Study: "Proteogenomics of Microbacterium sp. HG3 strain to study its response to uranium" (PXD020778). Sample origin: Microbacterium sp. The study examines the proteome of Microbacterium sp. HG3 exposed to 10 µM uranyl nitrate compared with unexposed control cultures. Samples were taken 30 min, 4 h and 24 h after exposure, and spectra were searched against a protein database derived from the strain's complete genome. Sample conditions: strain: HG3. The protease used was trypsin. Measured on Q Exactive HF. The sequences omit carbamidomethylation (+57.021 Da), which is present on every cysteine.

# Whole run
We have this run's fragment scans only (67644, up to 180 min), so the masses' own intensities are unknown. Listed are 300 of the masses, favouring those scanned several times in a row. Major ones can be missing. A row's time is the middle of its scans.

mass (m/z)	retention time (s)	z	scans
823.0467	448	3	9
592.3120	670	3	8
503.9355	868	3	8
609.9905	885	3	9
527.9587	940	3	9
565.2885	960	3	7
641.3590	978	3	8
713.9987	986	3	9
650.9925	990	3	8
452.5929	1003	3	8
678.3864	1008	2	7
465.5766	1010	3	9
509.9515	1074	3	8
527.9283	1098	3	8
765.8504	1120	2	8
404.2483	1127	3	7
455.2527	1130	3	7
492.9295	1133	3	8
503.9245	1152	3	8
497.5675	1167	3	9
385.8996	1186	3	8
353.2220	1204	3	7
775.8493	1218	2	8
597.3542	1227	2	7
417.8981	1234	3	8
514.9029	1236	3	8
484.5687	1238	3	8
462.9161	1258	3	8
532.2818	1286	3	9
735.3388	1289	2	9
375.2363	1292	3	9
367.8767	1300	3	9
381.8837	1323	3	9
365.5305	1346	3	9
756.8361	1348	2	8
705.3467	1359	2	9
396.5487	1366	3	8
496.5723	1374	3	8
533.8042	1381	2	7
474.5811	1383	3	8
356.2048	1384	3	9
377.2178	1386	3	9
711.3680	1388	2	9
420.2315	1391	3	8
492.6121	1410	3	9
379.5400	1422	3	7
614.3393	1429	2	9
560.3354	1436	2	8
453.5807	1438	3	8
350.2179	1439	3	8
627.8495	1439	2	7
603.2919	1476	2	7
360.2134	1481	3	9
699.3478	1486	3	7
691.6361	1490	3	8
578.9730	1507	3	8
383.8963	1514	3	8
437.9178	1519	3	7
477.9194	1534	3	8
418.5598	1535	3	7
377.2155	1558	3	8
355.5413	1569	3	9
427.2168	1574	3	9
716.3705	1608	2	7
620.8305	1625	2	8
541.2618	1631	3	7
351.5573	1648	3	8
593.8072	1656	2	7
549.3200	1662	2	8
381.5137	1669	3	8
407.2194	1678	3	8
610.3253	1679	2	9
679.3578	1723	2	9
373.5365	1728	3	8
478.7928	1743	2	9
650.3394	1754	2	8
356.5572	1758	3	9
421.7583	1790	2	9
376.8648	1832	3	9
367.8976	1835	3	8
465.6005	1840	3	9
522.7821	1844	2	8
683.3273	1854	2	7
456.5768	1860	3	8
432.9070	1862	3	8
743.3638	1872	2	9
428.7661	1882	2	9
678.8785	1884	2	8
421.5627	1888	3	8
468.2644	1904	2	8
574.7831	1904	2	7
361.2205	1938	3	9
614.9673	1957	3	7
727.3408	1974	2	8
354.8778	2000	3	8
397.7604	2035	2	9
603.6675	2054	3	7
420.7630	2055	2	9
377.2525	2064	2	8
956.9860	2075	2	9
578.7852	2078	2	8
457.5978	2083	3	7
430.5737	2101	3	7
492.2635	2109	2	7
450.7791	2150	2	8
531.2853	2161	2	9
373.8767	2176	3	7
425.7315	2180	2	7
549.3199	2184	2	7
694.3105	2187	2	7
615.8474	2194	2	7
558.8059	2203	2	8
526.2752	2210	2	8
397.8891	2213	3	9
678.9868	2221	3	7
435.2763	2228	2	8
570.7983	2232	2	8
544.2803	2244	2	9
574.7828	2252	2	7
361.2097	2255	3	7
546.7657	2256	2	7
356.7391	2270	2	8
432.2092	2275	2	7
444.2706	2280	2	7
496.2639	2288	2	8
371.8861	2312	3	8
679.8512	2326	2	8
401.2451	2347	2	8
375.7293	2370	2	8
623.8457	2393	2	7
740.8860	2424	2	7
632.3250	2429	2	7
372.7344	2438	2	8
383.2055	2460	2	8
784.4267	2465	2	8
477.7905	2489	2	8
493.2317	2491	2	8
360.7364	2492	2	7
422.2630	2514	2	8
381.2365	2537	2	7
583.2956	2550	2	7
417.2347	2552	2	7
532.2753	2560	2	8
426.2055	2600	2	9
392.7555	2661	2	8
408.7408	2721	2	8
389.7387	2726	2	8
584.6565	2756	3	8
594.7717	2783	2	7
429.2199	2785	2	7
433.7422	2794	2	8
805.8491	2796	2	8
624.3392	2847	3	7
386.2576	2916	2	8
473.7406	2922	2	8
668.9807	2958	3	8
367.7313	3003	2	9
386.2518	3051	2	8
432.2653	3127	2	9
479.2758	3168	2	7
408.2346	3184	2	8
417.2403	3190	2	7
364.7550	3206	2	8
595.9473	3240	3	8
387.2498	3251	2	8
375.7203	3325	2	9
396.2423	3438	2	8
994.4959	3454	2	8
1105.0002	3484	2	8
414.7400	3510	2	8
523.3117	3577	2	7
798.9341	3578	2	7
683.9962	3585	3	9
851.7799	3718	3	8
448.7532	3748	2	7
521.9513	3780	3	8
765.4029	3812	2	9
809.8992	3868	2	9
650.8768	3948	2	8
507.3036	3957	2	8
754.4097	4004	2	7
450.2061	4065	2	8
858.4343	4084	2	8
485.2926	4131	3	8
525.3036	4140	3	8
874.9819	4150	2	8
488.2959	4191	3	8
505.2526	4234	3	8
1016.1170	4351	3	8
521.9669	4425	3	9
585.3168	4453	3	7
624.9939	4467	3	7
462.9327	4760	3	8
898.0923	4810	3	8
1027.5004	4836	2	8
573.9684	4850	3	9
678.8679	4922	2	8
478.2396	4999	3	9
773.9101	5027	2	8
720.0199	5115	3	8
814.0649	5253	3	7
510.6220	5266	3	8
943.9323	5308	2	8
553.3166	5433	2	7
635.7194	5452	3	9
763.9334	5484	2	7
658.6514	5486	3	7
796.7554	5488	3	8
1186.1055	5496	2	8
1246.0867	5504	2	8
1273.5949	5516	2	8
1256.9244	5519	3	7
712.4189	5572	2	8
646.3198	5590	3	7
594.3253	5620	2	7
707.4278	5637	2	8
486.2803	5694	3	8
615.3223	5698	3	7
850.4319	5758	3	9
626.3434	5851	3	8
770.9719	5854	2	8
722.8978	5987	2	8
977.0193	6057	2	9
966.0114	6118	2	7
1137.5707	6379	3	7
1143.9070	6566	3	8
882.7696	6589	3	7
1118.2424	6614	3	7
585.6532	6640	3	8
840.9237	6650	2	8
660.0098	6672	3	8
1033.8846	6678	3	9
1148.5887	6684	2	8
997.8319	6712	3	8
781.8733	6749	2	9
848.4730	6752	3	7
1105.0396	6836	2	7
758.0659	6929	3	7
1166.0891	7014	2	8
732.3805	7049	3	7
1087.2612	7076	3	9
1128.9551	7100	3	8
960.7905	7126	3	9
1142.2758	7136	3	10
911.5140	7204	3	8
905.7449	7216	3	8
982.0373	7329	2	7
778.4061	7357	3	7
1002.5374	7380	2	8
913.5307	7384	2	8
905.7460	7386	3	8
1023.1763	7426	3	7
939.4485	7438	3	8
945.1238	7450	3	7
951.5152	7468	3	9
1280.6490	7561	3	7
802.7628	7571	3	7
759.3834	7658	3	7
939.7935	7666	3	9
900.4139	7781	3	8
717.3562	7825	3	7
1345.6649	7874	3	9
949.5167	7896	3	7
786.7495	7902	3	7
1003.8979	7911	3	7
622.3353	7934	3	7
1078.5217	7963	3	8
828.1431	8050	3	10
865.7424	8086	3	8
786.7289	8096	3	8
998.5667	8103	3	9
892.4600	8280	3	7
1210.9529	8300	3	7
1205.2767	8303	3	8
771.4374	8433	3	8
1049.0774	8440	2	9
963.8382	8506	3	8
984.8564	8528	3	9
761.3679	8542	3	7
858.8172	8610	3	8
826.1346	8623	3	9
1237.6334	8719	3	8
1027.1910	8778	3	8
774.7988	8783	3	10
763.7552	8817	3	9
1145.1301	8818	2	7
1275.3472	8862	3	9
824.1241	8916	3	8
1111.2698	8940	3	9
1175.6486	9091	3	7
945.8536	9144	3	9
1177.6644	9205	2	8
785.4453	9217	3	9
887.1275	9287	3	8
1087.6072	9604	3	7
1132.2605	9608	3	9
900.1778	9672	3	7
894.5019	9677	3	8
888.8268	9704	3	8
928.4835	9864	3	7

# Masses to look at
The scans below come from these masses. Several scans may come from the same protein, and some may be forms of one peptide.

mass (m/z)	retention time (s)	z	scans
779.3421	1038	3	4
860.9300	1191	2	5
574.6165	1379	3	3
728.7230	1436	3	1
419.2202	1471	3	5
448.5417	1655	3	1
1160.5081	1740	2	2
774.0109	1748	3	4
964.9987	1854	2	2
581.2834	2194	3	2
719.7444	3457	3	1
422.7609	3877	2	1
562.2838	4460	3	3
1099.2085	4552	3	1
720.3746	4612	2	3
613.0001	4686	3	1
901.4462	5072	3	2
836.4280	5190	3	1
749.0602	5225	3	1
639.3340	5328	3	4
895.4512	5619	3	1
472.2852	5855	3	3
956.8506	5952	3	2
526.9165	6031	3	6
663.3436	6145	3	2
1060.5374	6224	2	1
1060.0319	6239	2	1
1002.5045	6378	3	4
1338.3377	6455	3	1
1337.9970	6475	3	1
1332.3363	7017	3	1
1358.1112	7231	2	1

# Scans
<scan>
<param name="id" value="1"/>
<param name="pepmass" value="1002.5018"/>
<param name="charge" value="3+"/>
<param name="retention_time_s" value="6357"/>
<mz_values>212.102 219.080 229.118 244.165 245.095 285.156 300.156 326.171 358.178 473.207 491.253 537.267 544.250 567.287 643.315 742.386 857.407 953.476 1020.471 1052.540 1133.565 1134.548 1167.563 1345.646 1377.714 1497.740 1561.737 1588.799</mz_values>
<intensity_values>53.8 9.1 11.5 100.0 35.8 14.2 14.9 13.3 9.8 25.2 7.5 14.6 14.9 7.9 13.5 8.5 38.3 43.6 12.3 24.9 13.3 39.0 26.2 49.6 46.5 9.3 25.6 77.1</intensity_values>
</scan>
Best candidate: GVQPM[Oxidation]LDAVVDYLPNPLDVGSIEAHDPK (fairly high)
Labelled peaks: 244.165 (y(2)+); 1588.799 (y(15)+); 212.102 (int. PN); 1377.714 (y(13)+); 953.476 (y(9)+); 245.095 (int. PM[Oxidation]); 1167.563 (y(11)+); 473.207 (int. PM[Oxidation]LD); 1052.540 (y(10)+); 300.156 (int. LDA); 537.267 (int. PNPLD); 285.156 (b(3)+); 643.315 (int. PM[Oxidation]LDAV); 326.171 (int. PLD); 229.118 (int. LD); 358.178 (int. PM[Oxidation]L); 1497.740 (b(14)-NH3+); 567.287 (y(5)+); 491.253 (int. VDYL)

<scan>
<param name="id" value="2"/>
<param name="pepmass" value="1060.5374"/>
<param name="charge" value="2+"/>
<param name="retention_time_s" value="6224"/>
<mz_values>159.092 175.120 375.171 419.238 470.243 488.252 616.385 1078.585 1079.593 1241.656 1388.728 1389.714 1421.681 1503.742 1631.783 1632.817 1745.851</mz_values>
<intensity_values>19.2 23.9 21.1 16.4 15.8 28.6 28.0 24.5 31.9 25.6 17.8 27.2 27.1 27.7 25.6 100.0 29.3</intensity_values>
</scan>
Best candidate: MDKLGADFYFTVDTIINR picked at isotope +1 (fairly high)
Labelled peaks: 1079.593 (y(9)+ iso1); 488.252 (b(4)+); 616.385 (y(5)+); 1503.742 (y(12)+); 1241.656 (y(10)+); 1631.783 (y(14)+); 1078.585 (y(9)+); 175.120 (y(1)+); 375.171 (b(3)+); 1388.728 (y(11)+); 470.243 (b(4)-H2O+)

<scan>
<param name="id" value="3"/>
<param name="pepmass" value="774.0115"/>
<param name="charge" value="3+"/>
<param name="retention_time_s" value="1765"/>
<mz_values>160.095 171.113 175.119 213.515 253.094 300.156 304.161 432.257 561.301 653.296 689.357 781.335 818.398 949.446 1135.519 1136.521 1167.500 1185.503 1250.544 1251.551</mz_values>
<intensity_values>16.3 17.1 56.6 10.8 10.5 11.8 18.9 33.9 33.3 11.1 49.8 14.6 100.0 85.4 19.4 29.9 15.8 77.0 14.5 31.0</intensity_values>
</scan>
Best candidate: LGETHDGASTTDWMEQEKER (high)
Labelled peaks: 818.398 (y(6)+); 949.446 (y(7)+); 1185.503 (b(12)+); 175.119 (y(1)+); 689.357 (y(5)+); 432.257 (y(3)+); 561.301 (y(4)+); 1135.519 (y(8)+); 304.161 (y(2)+); 171.113 (b(2)+); 1167.500 (b(12)-H2O+); 1250.544 (y(9)+); 300.156 (b(3)+); 653.296 (b(6)+); 253.094 (int. HD)

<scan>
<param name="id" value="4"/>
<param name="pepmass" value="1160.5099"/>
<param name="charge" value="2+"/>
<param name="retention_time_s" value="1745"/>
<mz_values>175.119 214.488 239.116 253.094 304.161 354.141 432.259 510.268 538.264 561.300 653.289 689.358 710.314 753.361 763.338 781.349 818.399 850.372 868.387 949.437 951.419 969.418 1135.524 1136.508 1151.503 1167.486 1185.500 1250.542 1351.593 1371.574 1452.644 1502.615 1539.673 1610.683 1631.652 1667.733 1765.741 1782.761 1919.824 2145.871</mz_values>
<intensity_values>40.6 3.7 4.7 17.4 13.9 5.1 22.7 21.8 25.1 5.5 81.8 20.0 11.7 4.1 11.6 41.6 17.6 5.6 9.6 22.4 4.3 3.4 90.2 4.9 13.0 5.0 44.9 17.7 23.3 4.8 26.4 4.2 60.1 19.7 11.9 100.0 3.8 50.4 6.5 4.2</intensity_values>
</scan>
Same neutral mass as scan 3, at another charge and at about the same time. The peaks in common include that scan's y(2)+, y(3)+, y(4)+, y(5)+, y(6)+, y(7)+, y(8)+ and y(9)+.
Best candidate: LGETHDGASTTDWMEQEKER (high)
Labelled peaks: 1667.733 (y(14)+); 1135.524 (y(8)+); 653.289 (b(6)+); 1539.673 (y(12)+); 1782.761 (y(15)+); 1185.500 (b(12)+); 781.349 (b(8)+); 175.119 (y(1)+); 1452.644 (y(11)+); 538.264 (b(5)+); 1351.593 (y(10)+); 432.259 (y(3)+); 949.437 (y(7)+); 510.268 (a(5)+); 689.358 (y(5)+); 1610.683 (y(13)+); 1250.542 (y(9)+); 818.399 (y(6)+); 253.094 (int. HD); 304.161 (y(2)+); 1151.503 (precursor-H2O++); 1631.652 (b(15)+); 710.314 (b(7)+); 763.338 (b(8)-H2O+); 868.387 (b(9)+); 1919.824 (y(16)+); 850.372 (b(9)-H2O+); 561.300 (y(4)+); 354.141 (int. THD); 1167.486 (b(12)-H2O+); 1371.574 (b(13)+); 239.116 (int. TH); 951.419 (b(10)-H2O+); 1502.615 (b(14)+); 2145.871 (b(19)+); 1765.741 (y(15)-NH3+); 969.418 (b(10)+)

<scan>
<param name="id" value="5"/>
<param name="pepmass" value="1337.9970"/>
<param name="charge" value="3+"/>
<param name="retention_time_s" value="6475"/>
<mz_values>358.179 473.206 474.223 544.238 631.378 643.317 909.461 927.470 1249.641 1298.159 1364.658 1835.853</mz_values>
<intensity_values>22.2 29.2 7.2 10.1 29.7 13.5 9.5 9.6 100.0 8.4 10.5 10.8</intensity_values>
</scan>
Best candidate: GVQPM[Oxidation]LDAVVDYLPNPLDVGSIEAHDPKDYDTIIER picked at isotope +1 (low)
Labelled peaks: 1249.641 (y(10)+); 631.378 (y(5)+); 473.206 (int. PM[Oxidation]LD); 358.179 (int. PM[Oxidation]L); 1364.658 (y(11)+); 927.470 (b(9)+); 909.461 (y(7)+)

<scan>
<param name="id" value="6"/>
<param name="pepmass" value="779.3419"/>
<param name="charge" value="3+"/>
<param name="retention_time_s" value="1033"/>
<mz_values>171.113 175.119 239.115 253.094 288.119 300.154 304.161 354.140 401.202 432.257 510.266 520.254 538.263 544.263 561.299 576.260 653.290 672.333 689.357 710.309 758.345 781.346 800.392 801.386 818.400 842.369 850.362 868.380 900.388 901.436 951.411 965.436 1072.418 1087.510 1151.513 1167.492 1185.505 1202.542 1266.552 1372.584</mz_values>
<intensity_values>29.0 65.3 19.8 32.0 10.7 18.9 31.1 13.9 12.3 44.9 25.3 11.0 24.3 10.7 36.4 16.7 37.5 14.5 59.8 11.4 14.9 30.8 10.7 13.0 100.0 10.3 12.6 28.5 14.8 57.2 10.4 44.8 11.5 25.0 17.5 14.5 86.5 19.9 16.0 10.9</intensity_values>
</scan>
Against scan 3, this peptide measures about 15.99 Da heavier. Recurring here: scan 3's b(6)+, b(12)+, y(1)+, y(2)+, y(3)+, y(4)+, y(5)+ and y(6)+. Shifted by that mass: that scan's y(7)+ to 965.436, y(8)+ to 1151.513, y(9)+ to 1266.552.
Best candidate: LGETHDGASTTDWM[Oxidation]EQEKER (high)
Labelled peaks: 818.400 (y(6)+); 1185.505 (b(12)+); 175.119 (y(1)+); 689.357 (y(5)+); 901.436 (y(7)-CH4SO+); 432.257 (y(3)+); 965.436 (y(7)+); 653.290 (b(6)+); 561.299 (y(4)+); 253.094 (int. HD); 304.161 (y(2)+); 781.346 (b(8)+); 171.113 (b(2)+); 868.380 (b(9)+); 510.266 (a(5)+); 1087.510 (y(8)-CH4SO+); 538.263 (b(5)+); 1202.542 (y(9)-CH4SO+); 239.115 (int. TH); 300.154 (b(3)+); 1151.513 (y(8)+); 576.260 (y(8)++); 1266.552 (y(9)+); 672.333 (y(5)-NH3+); 1167.492 (b(12)-H2O+); 354.140 (int. THD); 850.362 (b(9)-H2O+); 401.202 (b(4)+); 710.309 (b(7)+); 520.254 (b(5)-H2O+); 288.119 (int. GET); 800.392 (y(6)-H2O+); 544.263 (y(8)-CH4SO++); 951.411 (b(10)-H2O+); 842.369 (y(14)++)

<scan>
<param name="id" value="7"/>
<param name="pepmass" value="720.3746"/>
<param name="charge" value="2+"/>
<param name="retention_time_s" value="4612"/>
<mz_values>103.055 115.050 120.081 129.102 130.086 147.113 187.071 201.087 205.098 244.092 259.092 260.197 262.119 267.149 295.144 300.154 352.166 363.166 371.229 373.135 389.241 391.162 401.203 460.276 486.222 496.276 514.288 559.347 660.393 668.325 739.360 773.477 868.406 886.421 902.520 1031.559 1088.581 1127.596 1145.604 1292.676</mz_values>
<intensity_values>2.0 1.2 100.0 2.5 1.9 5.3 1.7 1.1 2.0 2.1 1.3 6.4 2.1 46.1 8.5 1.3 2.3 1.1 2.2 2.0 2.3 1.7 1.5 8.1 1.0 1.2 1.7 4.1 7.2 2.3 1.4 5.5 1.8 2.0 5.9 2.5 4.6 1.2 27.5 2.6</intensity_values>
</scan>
Best candidate: FFGGEELTVAEIK (high)
Labelled peaks: 120.081 (F immonium); 267.149 (a(2)+); 1145.604 (y(11)+); 295.144 (b(2)+); 460.276 (y(4)+); 660.393 (y(6)+); 260.197 (y(2)+); 902.520 (y(8)+); 773.477 (y(7)+); 147.113 (y(1)+); 1088.581 (y(10)+); 559.347 (y(5)+); 1292.676 (y(12)+); 129.102 (y(1)-H2O+); 1031.559 (y(9)+); 352.166 (b(3)+); 389.241 (y(3)+); 371.229 (y(3)-H2O+); 262.119 (int. FGG); 244.092 (int. GGE); 205.098 (int. FG); 373.135 (int. GGEE); 130.086 (y(1)-NH3+); 187.071 (int. GE); 391.162 (int. FGGE); 401.203 (int. TVAE); 300.154 (int. VAE); 259.092 (int. EE); 1127.596 (y(11)-H2O+); 115.050 (int. GG); 201.087 (int. AE)

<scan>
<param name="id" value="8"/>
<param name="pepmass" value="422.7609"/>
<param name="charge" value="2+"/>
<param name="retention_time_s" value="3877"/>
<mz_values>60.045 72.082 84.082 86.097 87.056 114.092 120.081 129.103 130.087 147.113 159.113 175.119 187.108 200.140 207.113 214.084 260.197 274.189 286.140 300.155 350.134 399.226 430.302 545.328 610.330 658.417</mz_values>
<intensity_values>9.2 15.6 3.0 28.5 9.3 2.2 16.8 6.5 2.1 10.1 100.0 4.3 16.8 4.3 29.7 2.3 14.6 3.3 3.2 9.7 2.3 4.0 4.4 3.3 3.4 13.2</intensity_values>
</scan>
Best candidate: SVLDAVLK (high)
Labelled peaks: 159.113 (a(2)+); 86.097 (L/I immonium); 187.108 (b(2)+); 72.082 (V immonium); 260.197 (y(2)+); 658.417 (y(6)+); 147.113 (y(1)+); 300.155 (int. LDA); 60.045 (a(1)+); 129.103 (y(1)-H2O+); 430.302 (y(4)+); 399.226 (int. VLDA); 545.328 (y(5)+); 286.140 (int. DAV); 84.082 (K-NH3 immonium); 130.087 (y(1)-NH3+)

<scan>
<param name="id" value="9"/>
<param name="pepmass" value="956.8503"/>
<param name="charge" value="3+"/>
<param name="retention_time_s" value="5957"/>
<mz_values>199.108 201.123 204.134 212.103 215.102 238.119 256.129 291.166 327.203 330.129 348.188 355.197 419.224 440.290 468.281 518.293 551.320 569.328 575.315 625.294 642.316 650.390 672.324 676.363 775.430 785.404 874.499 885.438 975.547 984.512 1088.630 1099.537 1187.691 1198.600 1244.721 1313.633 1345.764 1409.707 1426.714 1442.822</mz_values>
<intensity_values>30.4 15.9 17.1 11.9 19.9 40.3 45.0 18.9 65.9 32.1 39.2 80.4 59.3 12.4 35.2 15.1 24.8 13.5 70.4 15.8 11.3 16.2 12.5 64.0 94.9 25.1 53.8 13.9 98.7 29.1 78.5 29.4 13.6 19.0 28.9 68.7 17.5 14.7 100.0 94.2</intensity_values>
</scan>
Best candidate: GATANNLKDVDVDIPTGVLTVVTGVAGSGK (high)
Labelled peaks: 1426.714 (b(14)+); 975.547 (y(11)+); 775.430 (y(9)+); 1442.822 (y(16)+); 355.197 (int. PTGV); 1088.630 (y(12)+); 575.315 (y(7)+); 1313.633 (b(13)+); 676.363 (y(8)+); 419.224 (y(5)+); 874.499 (y(10)+); 256.129 (int. PTG); 238.119 (int. PTG-H2O); 348.188 (y(4)+); 468.281 (int. PTGVL); 330.129 (int. DVD); 199.108 (int. PT); 1099.537 (b(11)+); 984.512 (b(10)+); 1244.721 (y(14)+); 215.102 (int. DV); 1198.600 (b(12)+); 291.166 (y(3)+); 1345.764 (y(15)+); 204.134 (y(2)+); 201.123 (int. TV); 625.294 (b(7)-NH3+); 518.293 (y(6)+); 885.438 (b(9)+); 1187.691 (y(13)+); 569.328 (int. PTGVLT); 212.103 (b(3)-H2O+); 642.316 (b(7)+)

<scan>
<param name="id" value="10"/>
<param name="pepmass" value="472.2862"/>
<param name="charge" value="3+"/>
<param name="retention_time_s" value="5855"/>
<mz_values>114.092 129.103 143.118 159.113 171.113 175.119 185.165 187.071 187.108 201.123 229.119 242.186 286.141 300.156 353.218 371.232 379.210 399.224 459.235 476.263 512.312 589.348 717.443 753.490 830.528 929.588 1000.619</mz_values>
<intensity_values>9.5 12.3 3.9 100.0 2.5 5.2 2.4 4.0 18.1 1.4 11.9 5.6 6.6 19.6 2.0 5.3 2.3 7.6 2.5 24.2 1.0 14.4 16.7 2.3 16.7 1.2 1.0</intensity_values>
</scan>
Compared with scan 8, the neutral mass is about 570.33 Da heavier. The peaks in common include scan 8's b(2)+. Moved by the same mass: that scan's y(1)+ to 717.443 (y(6)+ here), y(2)+ to 830.528 (y(7)+ here).
Best candidate: SVLDAVLKLPGFR (high)
Labelled peaks: 159.113 (a(2)+); 476.263 (y(4)+); 300.156 (int. LDA); 187.108 (b(2)+); 717.443 (y(6)+); 830.528 (y(7)+); 589.348 (y(5)+); 229.119 (int. LD); 399.224 (int. VLDA); 286.141 (int. DAV); 242.186 (int. LK); 175.119 (y(1)+); 187.071 (int. DA); 143.118 (int. AV-CO); 171.113 (int. AV); 459.235 (y(4)-NH3+); 379.210 (y(3)+); 201.123 (int. LD-CO); 929.588 (y(8)+)

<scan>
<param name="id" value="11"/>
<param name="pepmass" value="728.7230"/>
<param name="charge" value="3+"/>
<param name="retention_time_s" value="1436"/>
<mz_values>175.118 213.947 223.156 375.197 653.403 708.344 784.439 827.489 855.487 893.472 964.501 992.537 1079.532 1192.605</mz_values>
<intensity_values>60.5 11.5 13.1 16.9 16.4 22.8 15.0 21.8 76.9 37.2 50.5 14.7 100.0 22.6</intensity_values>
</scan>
Best candidate: VRNIGIMAHIDAGKTTTTER (fairly high)
Labelled peaks: 1079.532 (y(10)+); 855.487 (b(8)+); 175.118 (y(1)+); 964.501 (y(9)+); 893.472 (y(8)+); 708.344 (y(6)+); 1192.605 (y(11)+); 827.489 (a(8)+); 653.403 (b(6)+); 784.439 (b(7)+); 992.537 (b(9)+)

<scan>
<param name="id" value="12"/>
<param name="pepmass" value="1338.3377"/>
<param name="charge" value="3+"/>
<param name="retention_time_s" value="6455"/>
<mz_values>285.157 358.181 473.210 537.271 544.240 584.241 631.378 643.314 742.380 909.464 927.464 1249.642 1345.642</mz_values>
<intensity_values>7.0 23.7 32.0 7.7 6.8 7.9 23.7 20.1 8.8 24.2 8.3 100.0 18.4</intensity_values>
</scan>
Best candidate: GVQPM[Oxidation]LDAVVDYLPNPLDVGSIEAHDPKDYDTIIER picked at isotope +2 (low)
Labelled peaks: 1249.642 (y(10)+); 473.210 (int. PM[Oxidation]LD); 909.464 (y(7)+); 631.378 (y(5)+); 358.181 (int. PM[Oxidation]L); 643.314 (int. PM[Oxidation]LDAV); 927.464 (b(9)+); 537.271 (int. PNPLD); 285.157 (b(3)+); 544.240 (int. PM[Oxidation]LDA)

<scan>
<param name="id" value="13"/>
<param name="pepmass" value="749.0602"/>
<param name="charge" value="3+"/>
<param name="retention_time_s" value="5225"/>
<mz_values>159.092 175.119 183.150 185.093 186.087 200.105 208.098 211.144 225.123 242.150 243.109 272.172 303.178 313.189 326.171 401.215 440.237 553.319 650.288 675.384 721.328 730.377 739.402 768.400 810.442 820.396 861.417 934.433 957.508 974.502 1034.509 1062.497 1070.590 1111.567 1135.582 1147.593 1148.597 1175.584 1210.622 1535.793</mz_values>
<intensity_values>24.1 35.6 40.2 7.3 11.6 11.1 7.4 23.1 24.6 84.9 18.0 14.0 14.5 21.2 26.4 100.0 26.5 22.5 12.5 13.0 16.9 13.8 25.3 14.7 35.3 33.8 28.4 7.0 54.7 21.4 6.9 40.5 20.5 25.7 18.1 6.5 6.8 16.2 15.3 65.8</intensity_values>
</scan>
Best candidate: TRNYDAVGGQLLFAWLHQR (high)
Labelled peaks: 957.508 (y(7)+); 1062.497 (b(10)+); 175.119 (y(1)+); 810.442 (y(6)+); 820.396 (b(7)+); 440.237 (y(3)+); 739.402 (y(5)+); 159.092 (W immonium); 553.319 (y(4)+); 1070.590 (y(8)+); 243.109 (int. GGQ); 721.328 (b(6)+); 1175.584 (b(11)+); 303.178 (y(2)+); 650.288 (b(5)+); 934.433 (b(9)+); 1034.509 (a(10)+); 1148.597 (a(11)+ iso1); 1147.593 (a(11)+)
Looks chimeric with: IQATSPIPLDVHLMITDPER [z=3] - 242.150 (b(2)+); 313.189 (b(3)+); 401.215 (y(3)+); 730.377 (y(6)+); 861.417 (y(7)+); 974.502 (y(8)+); 1210.622 (y(10)+); 1535.793 (y(13)+)

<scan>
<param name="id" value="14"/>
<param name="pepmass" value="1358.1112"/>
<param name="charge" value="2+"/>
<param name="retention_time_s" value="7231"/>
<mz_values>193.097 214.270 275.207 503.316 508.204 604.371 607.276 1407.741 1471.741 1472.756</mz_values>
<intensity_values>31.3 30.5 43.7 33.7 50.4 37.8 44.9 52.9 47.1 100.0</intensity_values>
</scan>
Best candidate: GYTDAVMDDEFPLSM[Oxidation]FFETLDKK (fairly high)
Labelled peaks: 1407.741 (y(12)-CH4SO+); 508.204 (b(5)+); 1471.741 (y(12)+); 607.276 (b(6)+); 275.207 (y(2)+); 604.371 (y(5)+); 503.316 (y(4)+); 193.097 (a(2)+)

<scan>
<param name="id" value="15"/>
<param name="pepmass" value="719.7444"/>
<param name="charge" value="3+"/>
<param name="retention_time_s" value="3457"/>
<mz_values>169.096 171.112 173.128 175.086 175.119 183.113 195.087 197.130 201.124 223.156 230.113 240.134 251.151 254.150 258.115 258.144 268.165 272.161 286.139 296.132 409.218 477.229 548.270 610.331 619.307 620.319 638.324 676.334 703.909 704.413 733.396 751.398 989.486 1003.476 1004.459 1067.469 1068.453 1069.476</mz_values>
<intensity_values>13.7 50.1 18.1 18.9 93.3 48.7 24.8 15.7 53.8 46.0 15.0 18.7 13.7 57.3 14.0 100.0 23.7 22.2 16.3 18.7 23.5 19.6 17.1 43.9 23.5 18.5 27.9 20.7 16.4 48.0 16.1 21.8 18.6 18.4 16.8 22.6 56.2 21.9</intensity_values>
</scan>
Best candidate: LSAATGHLPAPVAVIDREALR (fairly high)
Labelled peaks: 175.119 (y(1)+); 254.150 (b(3)-H2O+); 201.124 (b(2)+); 183.113 (b(2)-H2O+); 610.331 (a(7)+); 638.324 (b(7)+); 268.165 (int. APV); 409.218 (int. TGHL); 272.161 (b(3)+); 620.319 (b(7)-H2O+); 173.128 (a(2)+); 703.909 (y(13)++); 733.396 (b(8)-H2O+); 230.113 (int. SAA)
Looks chimeric with: VADAAAAVKADSVDAALAASAGDK [z=3] - 171.112 (b(2)+); 286.139 (b(3)+); 477.229 (y(5)+); 548.270 (y(6)+); 619.307 (y(7)+); 989.486 (y(11)+)

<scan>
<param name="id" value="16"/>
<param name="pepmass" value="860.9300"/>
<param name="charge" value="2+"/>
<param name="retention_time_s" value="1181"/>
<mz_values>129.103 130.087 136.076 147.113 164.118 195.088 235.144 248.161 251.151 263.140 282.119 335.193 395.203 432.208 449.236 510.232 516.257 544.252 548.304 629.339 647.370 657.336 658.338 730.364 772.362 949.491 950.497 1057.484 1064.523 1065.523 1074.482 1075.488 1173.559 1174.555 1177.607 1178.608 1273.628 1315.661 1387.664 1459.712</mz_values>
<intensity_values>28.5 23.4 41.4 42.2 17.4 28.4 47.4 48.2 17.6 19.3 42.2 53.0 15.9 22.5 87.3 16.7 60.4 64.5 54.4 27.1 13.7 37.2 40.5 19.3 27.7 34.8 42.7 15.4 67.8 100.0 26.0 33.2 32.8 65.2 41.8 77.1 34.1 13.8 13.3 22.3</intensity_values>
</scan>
Best candidate: VYSGHLDSGSAVVNSTK (high)
Labelled peaks: 449.236 (y(4)+); 1064.523 (y(11)+); 544.252 (b(5)+); 516.257 (a(5)+); 548.304 (y(5)+); 335.193 (y(3)+); 248.161 (y(2)+); 235.144 (a(2)+); 147.113 (y(1)+); 282.119 (int. SGH); 1177.607 (y(12)+); 136.076 (Y immonium); 657.336 (b(6)+); 949.491 (y(10)+); 1075.488 (b(11)+ iso1); 1173.559 (b(12)+); 129.103 (y(1)-H2O+); 195.088 (int. GH); 772.362 (b(7)+); 629.339 (a(6)+); 1074.482 (b(11)+); 130.087 (y(1)-NH3+); 432.208 (y(4)-NH3+); 263.140 (b(2)+); 251.151 (int. HL); 395.203 (int. SGHL); 647.370 (y(6)+)

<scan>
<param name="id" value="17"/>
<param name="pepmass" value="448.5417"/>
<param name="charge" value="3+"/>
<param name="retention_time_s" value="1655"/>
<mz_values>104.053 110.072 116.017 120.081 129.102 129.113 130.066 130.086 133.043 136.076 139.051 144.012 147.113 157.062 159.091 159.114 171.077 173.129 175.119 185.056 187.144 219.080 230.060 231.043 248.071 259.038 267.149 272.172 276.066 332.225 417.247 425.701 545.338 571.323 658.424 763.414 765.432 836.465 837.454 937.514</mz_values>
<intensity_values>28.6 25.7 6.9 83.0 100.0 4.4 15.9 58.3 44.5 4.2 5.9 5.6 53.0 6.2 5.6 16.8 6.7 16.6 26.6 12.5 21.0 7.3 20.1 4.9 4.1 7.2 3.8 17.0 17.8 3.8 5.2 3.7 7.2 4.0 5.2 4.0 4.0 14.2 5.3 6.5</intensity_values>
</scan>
Best candidate: CDMTAFRESVK (high)
Labelled peaks: 129.102 (y(1)-H2O+); 120.081 (F immonium); 130.086 (y(1)-NH3+); 147.113 (y(1)+); 133.043 (a(1)+); 104.053 (M immonium); 276.066 (b(2)+); 836.465 (y(7)+); 937.514 (y(8)+); 129.113 (R immonium); 248.071 (a(2)+); 765.432 (y(6)+)

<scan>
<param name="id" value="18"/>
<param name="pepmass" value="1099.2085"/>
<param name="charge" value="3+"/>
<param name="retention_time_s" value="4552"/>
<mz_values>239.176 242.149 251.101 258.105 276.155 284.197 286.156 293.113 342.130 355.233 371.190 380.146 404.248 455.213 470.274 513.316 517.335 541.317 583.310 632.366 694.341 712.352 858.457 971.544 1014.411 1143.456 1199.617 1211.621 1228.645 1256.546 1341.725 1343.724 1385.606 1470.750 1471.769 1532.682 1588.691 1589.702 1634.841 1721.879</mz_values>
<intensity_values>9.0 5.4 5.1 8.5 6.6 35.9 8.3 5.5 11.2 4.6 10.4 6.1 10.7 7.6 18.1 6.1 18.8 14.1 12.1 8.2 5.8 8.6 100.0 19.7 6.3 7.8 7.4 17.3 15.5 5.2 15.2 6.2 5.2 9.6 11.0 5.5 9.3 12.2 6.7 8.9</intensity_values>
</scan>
Best candidate: ALVWAGDSKGDVTM[Oxidation]GASYEIQEIPEDLKEK (fairly high)
Labelled peaks: 858.457 (y(7)+); 284.197 (b(3)+); 971.544 (y(8)+); 517.335 (y(4)+); 470.274 (b(4)+); 1211.621 (y(10)-NH3+); 1228.645 (y(10)+); 1341.725 (y(11)+); 541.317 (b(5)+); 583.310 (int. PEDLK); 342.130 (int. PED); 404.248 (y(3)+); 371.190 (int. EIQ); 1470.750 (y(12)+); 712.352 (int. PEDLKE); 286.156 (int. VW); 632.366 (y(5)+); 455.213 (int. IPED); 1199.617 (b(12)+); 276.155 (y(2)+); 513.316 (a(5)+); 380.146 (int. SYE); 293.113 (int. YE); 242.149 (int. IQ); 251.101 (int. SY)
Looks chimeric with: DIAGGPVGFQIEGNDSTSYDR [z=2] - 1014.411 (y(9)+); 1143.456 (y(10)+); 1256.546 (y(11)+); 1588.691 (y(14)+)

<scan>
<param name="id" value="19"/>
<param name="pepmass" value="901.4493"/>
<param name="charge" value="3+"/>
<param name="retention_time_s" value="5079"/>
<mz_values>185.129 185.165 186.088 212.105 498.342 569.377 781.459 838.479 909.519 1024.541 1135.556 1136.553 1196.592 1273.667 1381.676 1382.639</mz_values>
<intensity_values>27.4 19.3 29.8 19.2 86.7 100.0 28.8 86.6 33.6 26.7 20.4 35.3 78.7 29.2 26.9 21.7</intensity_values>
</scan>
Best candidate: LVGLQM[Oxidation]YDAQIAGQGDDAGPDAPLIR picked at isotope +2 (fairly high)
Labelled peaks: 569.377 (y(5)+); 498.342 (y(4)+); 838.479 (y(8)+); 1196.592 (y(12)+); 1136.553 (b(10)+ iso1); 909.519 (y(9)+); 186.088 (int. GQ); 781.459 (y(7)+); 185.129 (int. IA); 1381.676 (y(14)+); 1024.541 (y(10)+); 1135.556 (b(10)+); 185.165 (a(2)+)

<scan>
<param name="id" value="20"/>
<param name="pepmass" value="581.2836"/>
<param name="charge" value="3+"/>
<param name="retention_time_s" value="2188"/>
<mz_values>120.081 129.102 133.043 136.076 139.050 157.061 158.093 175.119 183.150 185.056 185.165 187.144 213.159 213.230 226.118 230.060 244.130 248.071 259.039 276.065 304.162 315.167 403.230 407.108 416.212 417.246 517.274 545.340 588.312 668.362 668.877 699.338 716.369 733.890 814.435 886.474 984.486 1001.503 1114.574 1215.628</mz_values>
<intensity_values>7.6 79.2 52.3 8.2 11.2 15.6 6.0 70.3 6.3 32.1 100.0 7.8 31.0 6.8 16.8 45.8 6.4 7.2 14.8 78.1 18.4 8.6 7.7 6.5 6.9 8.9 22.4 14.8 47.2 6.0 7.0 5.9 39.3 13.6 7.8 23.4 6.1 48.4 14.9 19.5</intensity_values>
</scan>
Best candidate: CDMTAFRESVKIER (fairly high)
Labelled peaks: 276.065 (b(2)+); 175.119 (y(1)+); 133.043 (a(1)+); 304.162 (y(2)+); 545.340 (y(4)+); 733.890 (y(12)++); 417.246 (y(3)+); 120.081 (F immonium); 248.071 (a(2)+); 407.108 (b(3)+); 158.093 (y(1)-NH3+)
Looks chimeric with: VLADKTIDGLQANVER [z=3] - 213.159 (b(2)+); 403.230 (y(3)+); 517.274 (y(4)+); 588.312 (y(5)+); 716.369 (y(6)+); 886.474 (y(8)+); 1001.503 (y(9)+); 1215.628 (y(11)+)

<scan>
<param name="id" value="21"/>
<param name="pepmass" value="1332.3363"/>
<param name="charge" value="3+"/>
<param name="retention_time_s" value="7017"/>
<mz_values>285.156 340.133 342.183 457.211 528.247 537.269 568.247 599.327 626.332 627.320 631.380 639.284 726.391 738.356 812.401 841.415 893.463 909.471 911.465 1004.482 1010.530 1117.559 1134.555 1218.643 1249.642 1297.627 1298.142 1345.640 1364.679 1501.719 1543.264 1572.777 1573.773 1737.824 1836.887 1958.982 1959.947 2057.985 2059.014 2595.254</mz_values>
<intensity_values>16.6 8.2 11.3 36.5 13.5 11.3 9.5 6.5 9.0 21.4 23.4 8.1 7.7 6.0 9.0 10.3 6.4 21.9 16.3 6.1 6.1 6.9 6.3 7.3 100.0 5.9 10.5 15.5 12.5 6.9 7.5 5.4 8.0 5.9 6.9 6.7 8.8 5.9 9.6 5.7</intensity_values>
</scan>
Best candidate: GVQPMLDAVVDYLPNPLDVGSIEAHDPKDYDTIIER (fairly high)
Labelled peaks: 1249.642 (y(10)+); 457.211 (int. PMLD); 631.380 (y(5)+); 909.471 (y(7)+); 627.320 (int. PMLDAV); 285.156 (b(3)+); 911.465 (b(9)+); 528.247 (int. PMLDA); 1364.679 (y(11)+); 342.183 (int. PML); 537.269 (int. PNPLD); 812.401 (b(8)+); 626.332 (b(6)+); 1573.773 (y(13)+ iso1); 1501.719 (y(12)+); 1958.982 (y(17)+); 893.463 (b(9)-H2O+); 1134.555 (y(20)-H2O++); 1010.530 (b(10)+); 1297.627 (y(23)++); 2057.985 (y(18)+); 1572.777 (y(13)+)

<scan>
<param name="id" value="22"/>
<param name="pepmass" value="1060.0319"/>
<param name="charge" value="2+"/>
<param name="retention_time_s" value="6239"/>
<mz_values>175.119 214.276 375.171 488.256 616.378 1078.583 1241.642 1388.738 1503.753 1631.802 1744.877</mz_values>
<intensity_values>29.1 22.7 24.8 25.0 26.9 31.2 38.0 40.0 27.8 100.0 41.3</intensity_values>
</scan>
Best candidate: MDKLGADFYFTVDTIINR (fairly high)
Labelled peaks: 1631.802 (y(14)+); 1744.877 (y(15)+); 1388.738 (y(11)+); 1241.642 (y(10)+); 1078.583 (y(9)+); 175.119 (y(1)+); 1503.753 (y(12)+); 616.378 (y(5)+); 488.256 (b(4)+); 375.171 (b(3)+)

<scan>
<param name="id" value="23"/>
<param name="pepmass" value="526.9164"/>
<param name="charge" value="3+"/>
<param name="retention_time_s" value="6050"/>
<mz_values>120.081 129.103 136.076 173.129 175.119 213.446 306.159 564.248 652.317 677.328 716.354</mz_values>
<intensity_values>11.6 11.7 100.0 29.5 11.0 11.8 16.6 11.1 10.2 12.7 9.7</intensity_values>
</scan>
Best candidate: M[Oxidation]PFFLYSLEEMR (high)
Labelled peaks: 136.076 (Y immonium); 306.159 (y(2)+); 677.328 (y(5)+); 120.081 (F immonium); 564.248 (y(4)+); 175.119 (y(1)+); 652.317 (b(5)+); 716.354 (y(11)++)

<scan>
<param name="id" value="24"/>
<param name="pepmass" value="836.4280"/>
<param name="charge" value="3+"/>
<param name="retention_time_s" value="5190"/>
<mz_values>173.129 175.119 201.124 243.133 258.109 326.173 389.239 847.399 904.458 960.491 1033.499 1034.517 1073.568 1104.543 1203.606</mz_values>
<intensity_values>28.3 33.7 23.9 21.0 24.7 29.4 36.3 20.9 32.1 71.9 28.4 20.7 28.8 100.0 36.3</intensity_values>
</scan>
Best candidate: AAEYRQQLLETVAETDDALLEK picked at isotope +1 (fairly high)
Labelled peaks: 1104.543 (y(10)+); 960.491 (b(8)+); 389.239 (y(3)+); 1203.606 (y(11)+); 904.458 (y(8)+); 1073.568 (b(9)+); 1033.499 (y(9)+); 173.129 (int. TV-CO); 201.124 (int. TV); 243.133 (int. LE); 847.399 (b(7)+)

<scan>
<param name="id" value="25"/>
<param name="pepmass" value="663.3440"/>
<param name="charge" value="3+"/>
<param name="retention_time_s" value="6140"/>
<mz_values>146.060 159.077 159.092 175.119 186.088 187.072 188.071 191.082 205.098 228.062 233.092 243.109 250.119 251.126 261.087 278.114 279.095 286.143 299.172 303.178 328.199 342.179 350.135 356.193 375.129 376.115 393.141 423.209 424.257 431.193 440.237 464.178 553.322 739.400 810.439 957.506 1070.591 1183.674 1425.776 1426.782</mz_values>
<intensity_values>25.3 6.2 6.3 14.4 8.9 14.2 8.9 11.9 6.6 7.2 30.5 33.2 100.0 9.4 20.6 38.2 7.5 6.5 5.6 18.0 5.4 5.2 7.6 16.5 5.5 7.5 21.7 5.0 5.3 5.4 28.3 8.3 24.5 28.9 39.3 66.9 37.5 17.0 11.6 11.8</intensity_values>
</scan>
Compared with scan 13, the neutral mass is about 257.15 Da lighter. Shared peaks include scan 13's y(1)+, y(2)+, y(3)+, y(4)+, y(5)+, y(6)+, y(7)+ and y(8)+. Shifted by that mass: scan 13's b(5)+ to 393.141 (b(3)+ here), b(6)+ to 464.178 (b(4)+ here).
Best candidate: NYDAVGGQLLFAWLHQR (high)
Labelled peaks: 250.119 (a(2)+); 957.506 (y(7)+); 810.439 (y(6)+); 278.114 (b(2)+); 1070.591 (y(8)+); 243.109 (int. GGQ); 739.400 (y(5)+); 440.237 (y(3)+); 553.322 (y(4)+); 393.141 (b(3)+); 261.087 (b(2)-NH3+); 303.178 (y(2)+); 1183.674 (y(9)+); 356.193 (int. GGQL); 175.119 (y(1)+); 187.072 (int. DA); 1426.782 (y(12)+ iso1); 1425.776 (y(12)+); 186.088 (int. GQ); 464.178 (b(4)+); 350.135 (int. YDA); 376.115 (b(3)-NH3+); 159.092 (W immonium); 159.077 (int. DA-CO); 299.172 (int. GQL); 375.129 (b(3)-H2O+); 342.179 (int. VGGQ); 423.209 (y(3)-NH3+)

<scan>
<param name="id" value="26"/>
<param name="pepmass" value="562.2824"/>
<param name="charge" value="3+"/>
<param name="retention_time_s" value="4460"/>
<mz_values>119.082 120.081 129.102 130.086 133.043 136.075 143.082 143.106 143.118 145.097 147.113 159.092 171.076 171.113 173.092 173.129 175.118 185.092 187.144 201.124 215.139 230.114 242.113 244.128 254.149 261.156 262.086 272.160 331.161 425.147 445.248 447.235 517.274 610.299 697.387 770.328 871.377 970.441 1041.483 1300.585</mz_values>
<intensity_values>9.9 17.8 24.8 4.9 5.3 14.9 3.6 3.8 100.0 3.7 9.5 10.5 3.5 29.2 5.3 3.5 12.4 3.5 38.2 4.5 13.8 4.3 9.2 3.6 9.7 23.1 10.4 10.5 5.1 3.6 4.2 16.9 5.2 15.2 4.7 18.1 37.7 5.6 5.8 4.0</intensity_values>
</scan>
Best candidate: GITITSAAVTCYWNK (high)
Labelled peaks: 143.118 (a(2)+); 187.144 (int. IT-CO); 871.377 (y(6)+); 171.113 (b(2)+); 129.102 (y(1)-H2O+); 261.156 (y(2)+); 770.328 (y(5)+); 447.235 (y(3)+); 610.299 (y(4)+); 136.075 (Y immonium); 215.139 (int. IT); 272.160 (b(3)+); 159.092 (W immonium); 262.086 (int. TC); 254.149 (b(3)-H2O+); 147.113 (y(1)+); 1041.483 (y(8)+); 970.441 (y(7)+); 133.043 (C(cam) immonium); 331.161 (int. TSAA); 130.086 (y(1)-NH3+); 697.387 (b(8)-H2O+); 201.124 (int. VT); 230.114 (int. SAA); 425.147 (int. TCY); 143.082 (int. AA); 244.128 (y(2)-NH3+); 173.129 (int. VT-CO)

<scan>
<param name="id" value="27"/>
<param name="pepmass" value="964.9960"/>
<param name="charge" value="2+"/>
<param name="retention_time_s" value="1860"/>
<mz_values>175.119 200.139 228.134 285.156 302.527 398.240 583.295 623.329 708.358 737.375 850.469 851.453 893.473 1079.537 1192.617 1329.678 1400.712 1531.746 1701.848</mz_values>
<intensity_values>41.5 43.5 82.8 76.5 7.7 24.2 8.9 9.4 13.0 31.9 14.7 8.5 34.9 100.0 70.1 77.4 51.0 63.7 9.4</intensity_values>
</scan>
Relative to scan 11, this peptide measures about 255.17 Da lighter. Recurring here: scan 11's y(1)+, y(6)+, y(8)+, y(10)+ and y(11)+. Shifted by that mass: that scan's b(6)+ to 398.240 (b(4)+ here), b(9)+ to 737.375 (b(7)+ here).
Best candidate: NIGIMAHIDAGKTTTTER (high)
Labelled peaks: 1079.537 (y(10)+); 228.134 (b(2)+); 1329.678 (y(12)+); 285.156 (b(3)+); 1192.617 (y(11)+); 1531.746 (y(14)+); 1400.712 (y(13)+); 200.139 (a(2)+); 175.119 (y(1)+); 893.473 (y(8)+); 737.375 (b(7)+); 398.240 (b(4)+); 850.469 (b(8)+); 708.358 (y(6)+); 1701.848 (y(16)+); 583.295 (b(6)-NH3+)

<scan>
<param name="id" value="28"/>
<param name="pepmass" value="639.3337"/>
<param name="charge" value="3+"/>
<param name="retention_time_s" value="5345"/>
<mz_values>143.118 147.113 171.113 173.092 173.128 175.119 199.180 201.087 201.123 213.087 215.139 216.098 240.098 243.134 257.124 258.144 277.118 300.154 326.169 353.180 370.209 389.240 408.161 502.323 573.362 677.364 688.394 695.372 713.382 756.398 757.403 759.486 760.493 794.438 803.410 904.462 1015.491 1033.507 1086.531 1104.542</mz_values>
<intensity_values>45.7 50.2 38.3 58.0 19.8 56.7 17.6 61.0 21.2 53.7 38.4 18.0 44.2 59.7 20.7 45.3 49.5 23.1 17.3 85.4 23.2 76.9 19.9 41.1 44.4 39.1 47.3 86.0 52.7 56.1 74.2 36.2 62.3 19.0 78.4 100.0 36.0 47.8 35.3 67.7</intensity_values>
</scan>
Best candidate: QQLLETVAETDDALLEK (high)
Labelled peaks: 904.462 (y(8)+); 695.372 (b(6)-H2O+); 353.180 (b(3)-NH3+); 803.410 (y(7)+); 389.240 (y(3)+); 1104.542 (y(10)+); 201.087 (int. AE); 243.134 (int. LE); 173.092 (int. AE-CO); 713.382 (b(6)+); 147.113 (y(1)+); 1033.507 (y(9)+); 688.394 (y(6)+); 143.118 (int. VA-CO); 258.144 (y(2)-H2O+); 573.362 (y(5)+); 240.098 (b(2)-NH3+); 502.323 (y(4)+); 215.139 (int. LE-CO); 171.113 (int. VA); 1015.491 (y(9)-H2O+); 1086.531 (y(10)-H2O+); 370.209 (b(3)+); 300.154 (int. VAE); 201.123 (int. TV); 257.124 (b(2)+); 173.128 (int. TV-CO); 794.438 (b(7)-H2O+)

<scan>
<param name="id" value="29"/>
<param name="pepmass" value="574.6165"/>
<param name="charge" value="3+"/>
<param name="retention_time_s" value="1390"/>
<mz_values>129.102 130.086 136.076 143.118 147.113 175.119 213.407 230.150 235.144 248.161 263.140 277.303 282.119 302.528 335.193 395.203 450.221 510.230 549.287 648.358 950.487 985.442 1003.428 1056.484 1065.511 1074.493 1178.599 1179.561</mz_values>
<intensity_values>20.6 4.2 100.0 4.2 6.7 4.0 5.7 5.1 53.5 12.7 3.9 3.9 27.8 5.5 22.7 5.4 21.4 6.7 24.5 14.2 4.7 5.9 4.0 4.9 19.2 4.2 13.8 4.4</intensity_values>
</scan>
Relative to scan 16, this peptide measures about 0.98 Da heavier. The peaks in common include scan 16's b(2)+, b(11)+, y(1)+, y(2)+ and y(3)+. Moved by the same mass: that scan's y(4)+ to 450.221, y(5)+ to 549.287, y(6)+ to 648.358, y(10)+ to 950.487, y(11)+ to 1065.511.
Best candidate: VYSGHLDSGSAVVN[Deamidated]STK (high)
Labelled peaks: 136.076 (Y immonium); 235.144 (a(2)+); 282.119 (int. SGH); 549.287 (y(5)+); 335.193 (y(3)+); 450.221 (y(4)+); 129.102 (y(1)-H2O+); 1065.511 (y(11)+); 648.358 (y(6)+); 1178.599 (y(12)+); 248.161 (y(2)+); 147.113 (y(1)+); 985.442 (b(10)-H2O+); 395.203 (y(8)-NH3++); 230.150 (y(2)-H2O+); 1056.484 (b(11)-H2O+); 950.487 (y(10)+); 1074.493 (b(11)+); 130.086 (y(1)-NH3+); 263.140 (b(2)+)

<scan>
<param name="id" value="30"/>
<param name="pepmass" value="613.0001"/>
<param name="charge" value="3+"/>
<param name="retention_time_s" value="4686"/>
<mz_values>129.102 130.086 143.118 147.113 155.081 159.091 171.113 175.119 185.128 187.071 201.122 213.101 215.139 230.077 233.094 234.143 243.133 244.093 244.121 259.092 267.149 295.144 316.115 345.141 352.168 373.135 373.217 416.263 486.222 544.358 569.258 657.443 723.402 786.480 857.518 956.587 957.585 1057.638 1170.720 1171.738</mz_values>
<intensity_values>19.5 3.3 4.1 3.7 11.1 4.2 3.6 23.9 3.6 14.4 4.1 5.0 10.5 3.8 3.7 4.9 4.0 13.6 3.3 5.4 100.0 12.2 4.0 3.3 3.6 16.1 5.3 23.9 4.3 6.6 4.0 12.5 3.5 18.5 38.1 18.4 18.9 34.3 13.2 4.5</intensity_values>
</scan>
Compared with scan 7, this peptide measures about 397.24 Da heavier. Recurring here: that scan's b(2)+ and b(3)+. Moved by the same mass: scan 7's y(1)+ to 544.358 (y(5)+ here), y(2)+ to 657.443 (y(6)+ here), y(3)+ to 786.480 (y(7)+ here), y(4)+ to 857.518 (y(8)+ here), y(5)+ to 956.587 (y(9)+ here).
Best candidate: FFGGEELTVAEIKGAIR (high)
Labelled peaks: 267.149 (a(2)+); 857.518 (y(8)+); 1057.638 (y(10)+); 175.119 (y(1)+); 416.263 (y(4)+); 957.585 (y(9)+ iso1); 786.480 (y(7)+); 956.587 (y(9)+); 373.135 (int. GGEE); 187.071 (int. GE); 244.093 (int. GGE); 1170.720 (y(11)+); 657.443 (y(6)+); 295.144 (b(2)+); 215.139 (int. LT); 544.358 (y(5)+); 259.092 (int. EE); 201.122 (int. TV); 143.118 (int. VA-CO); 316.115 (int. GEE); 243.133 (int. EL); 352.168 (b(3)+); 171.113 (int. VA); 185.128 (int. AI)

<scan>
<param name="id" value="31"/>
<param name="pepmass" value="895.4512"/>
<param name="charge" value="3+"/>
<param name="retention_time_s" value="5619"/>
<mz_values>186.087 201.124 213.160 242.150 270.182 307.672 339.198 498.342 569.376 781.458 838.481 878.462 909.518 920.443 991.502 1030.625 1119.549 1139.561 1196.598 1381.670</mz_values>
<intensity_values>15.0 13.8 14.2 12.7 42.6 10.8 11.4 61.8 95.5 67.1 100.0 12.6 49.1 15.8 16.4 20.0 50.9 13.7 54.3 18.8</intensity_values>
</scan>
Best candidate: LVGLQMYDAQIAGQGDDAGPDAPLIR (high)
Labelled peaks: 838.481 (y(8)+); 569.376 (y(5)+); 781.458 (y(7)+); 498.342 (y(4)+); 1196.598 (y(12)+); 1119.549 (b(10)+); 909.518 (y(9)+); 270.182 (b(3)+); 1381.670 (y(14)+); 991.502 (b(9)+); 920.443 (b(8)+); 186.087 (int. GQ); 213.160 (b(2)+); 1139.561 (y(11)+); 242.150 (int. LQ)

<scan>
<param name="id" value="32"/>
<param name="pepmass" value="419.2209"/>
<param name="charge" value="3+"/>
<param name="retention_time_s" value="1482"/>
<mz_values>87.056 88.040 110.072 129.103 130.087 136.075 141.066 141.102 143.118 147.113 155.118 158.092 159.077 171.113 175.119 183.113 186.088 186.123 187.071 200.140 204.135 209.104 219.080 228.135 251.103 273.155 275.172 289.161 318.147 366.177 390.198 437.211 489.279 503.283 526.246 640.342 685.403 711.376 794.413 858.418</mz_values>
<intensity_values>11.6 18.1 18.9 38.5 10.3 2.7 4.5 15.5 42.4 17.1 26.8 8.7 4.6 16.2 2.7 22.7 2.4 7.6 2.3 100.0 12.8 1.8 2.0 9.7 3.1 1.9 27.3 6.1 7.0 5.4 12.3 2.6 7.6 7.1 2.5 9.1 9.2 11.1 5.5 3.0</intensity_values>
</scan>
Best candidate: NIGIM[Oxidation]AHIDAGK (high)
Labelled peaks: 200.140 (a(2)+); 143.118 (int. IG-CO); 129.103 (y(1)-H2O+); 275.172 (y(3)+); 110.072 (H immonium); 88.040 (D immonium); 147.113 (y(1)+); 171.113 (int. IG); 204.135 (y(2)+); 390.198 (y(4)+); 87.056 (a(1)+); 711.376 (y(7)+); 130.087 (y(1)-NH3+); 228.135 (b(2)+); 640.342 (y(6)+); 186.123 (y(2)-H2O+); 503.283 (y(5)+); 318.147 (int. GIM[Oxidation]); 794.413 (y(8)-CH4SO+); 366.177 (int. HID); 159.077 (int. DA-CO); 858.418 (y(8)+); 187.071 (int. DA); 219.080 (int. M[Oxidation]A); 209.104 (int. AH)

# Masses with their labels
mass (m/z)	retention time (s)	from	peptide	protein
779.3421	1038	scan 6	LGETHDGASTTDWM[Oxidation]EQEKER	fusA
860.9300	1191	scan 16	VYSGHLDSGSAVVNSTK	fusA
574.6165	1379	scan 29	VYSGHLDSGSAVVN[Deamidated]STK	fusA
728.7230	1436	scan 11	VRNIGIMAHIDAGKTTTTER	fusA
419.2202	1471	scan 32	NIGIM[Oxidation]AHIDAGK	fusA
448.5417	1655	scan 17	CDMTAFRESVK	DUF6421 family protein (A0ACD4B4T4)
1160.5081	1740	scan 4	LGETHDGASTTDWMEQEKER	fusA
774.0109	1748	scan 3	LGETHDGASTTDWMEQEKER	fusA
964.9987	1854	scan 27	NIGIMAHIDAGKTTTTER	fusA
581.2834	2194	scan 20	CDMTAFRESVKIER	DUF6421 family protein (A0ACD4B4T4)
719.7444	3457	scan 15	LSAATGHLPAPVAVIDREALR	Alanine racemase (A0AAJ5SHI1)
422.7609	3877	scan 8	SVLDAVLK	Alanine racemase (A0AAJ5SHI1)
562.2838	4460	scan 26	GITITSAAVTCYWNK	fusA
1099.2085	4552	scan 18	ALVWAGDSKGDVTM[Oxidation]GASYEIQEIPEDLKEK	fusA
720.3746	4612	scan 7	FFGGEELTVAEIK	fusA
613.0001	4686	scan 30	FFGGEELTVAEIKGAIR	fusA
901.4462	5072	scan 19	LVGLQM[Oxidation]YDAQIAGQGDDAGPDAPLIR picked at isotope +2	Alanine racemase (A0AAJ5SHI1)
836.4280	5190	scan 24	AAEYRQQLLETVAETDDALLEK picked at isotope +1	fusA
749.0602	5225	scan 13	TRNYDAVGGQLLFAWLHQR	DUF6421 family protein (A0ACD4B4T4)
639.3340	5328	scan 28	QQLLETVAETDDALLEK	fusA
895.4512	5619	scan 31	LVGLQMYDAQIAGQGDDAGPDAPLIR	Alanine racemase (A0AAJ5SHI1)
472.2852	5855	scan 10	SVLDAVLKLPGFR	Alanine racemase (A0AAJ5SHI1)
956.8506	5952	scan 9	GATANNLKDVDVDIPTGVLTVVTGVAGSGK	-
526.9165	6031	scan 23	M[Oxidation]PFFLYSLEEMR	DUF6421 family protein (A0ACD4B4T4)
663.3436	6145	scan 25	NYDAVGGQLLFAWLHQR	DUF6421 family protein (A0ACD4B4T4)
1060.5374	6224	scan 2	MDKLGADFYFTVDTIINR picked at isotope +1	fusA
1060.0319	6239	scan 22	MDKLGADFYFTVDTIINR	fusA
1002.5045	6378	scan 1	GVQPM[Oxidation]LDAVVDYLPNPLDVGSIEAHDPK	fusA
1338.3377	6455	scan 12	GVQPM[Oxidation]LDAVVDYLPNPLDVGSIEAHDPKDYDTIIER picked at isotope +2 (uncertain)	fusA, if the peptide is right
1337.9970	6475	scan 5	GVQPM[Oxidation]LDAVVDYLPNPLDVGSIEAHDPKDYDTIIER picked at isotope +1 (uncertain)	fusA, if the peptide is right
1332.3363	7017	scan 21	GVQPMLDAVVDYLPNPLDVGSIEAHDPKDYDTIIER	fusA
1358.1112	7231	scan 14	GYTDAVMDDEFPLSM[Oxidation]FFETLDKK	DUF6421 family protein (A0ACD4B4T4)

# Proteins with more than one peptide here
- Scans 1, 2, 3, 4, 6, 7, 11, 16, 18, 21, 22, 24, 26, 27, 28, 29, 30 and 32: 14 peptides of Elongation factor G (fusA, A0A4Y4B0X9, Microbacterium maritypicum). These scans cover residues 12-31, 42-76, 139-156, 185-253, 274-309 and 338-354 of its 704 residues. Scans 5 and 12 may belong here too.
- Scans 8, 10, 15, 19 and 31: 4 peptides of Alanine racemase (PWF71_11400, A0AAJ5SHI1, Microbacterium maritypicum). These scans cover residues 31-51, 77-89 and 205-230 of its 415 residues.
- Scans 13, 14, 17, 20, 23 and 25: 6 peptides of DUF6421 family protein (NMQ05_14960, A0ACD4B4T4, Microbacterium maritypicum). These scans cover residues 275-300, 345-363 and 441-463 of its 479 residues.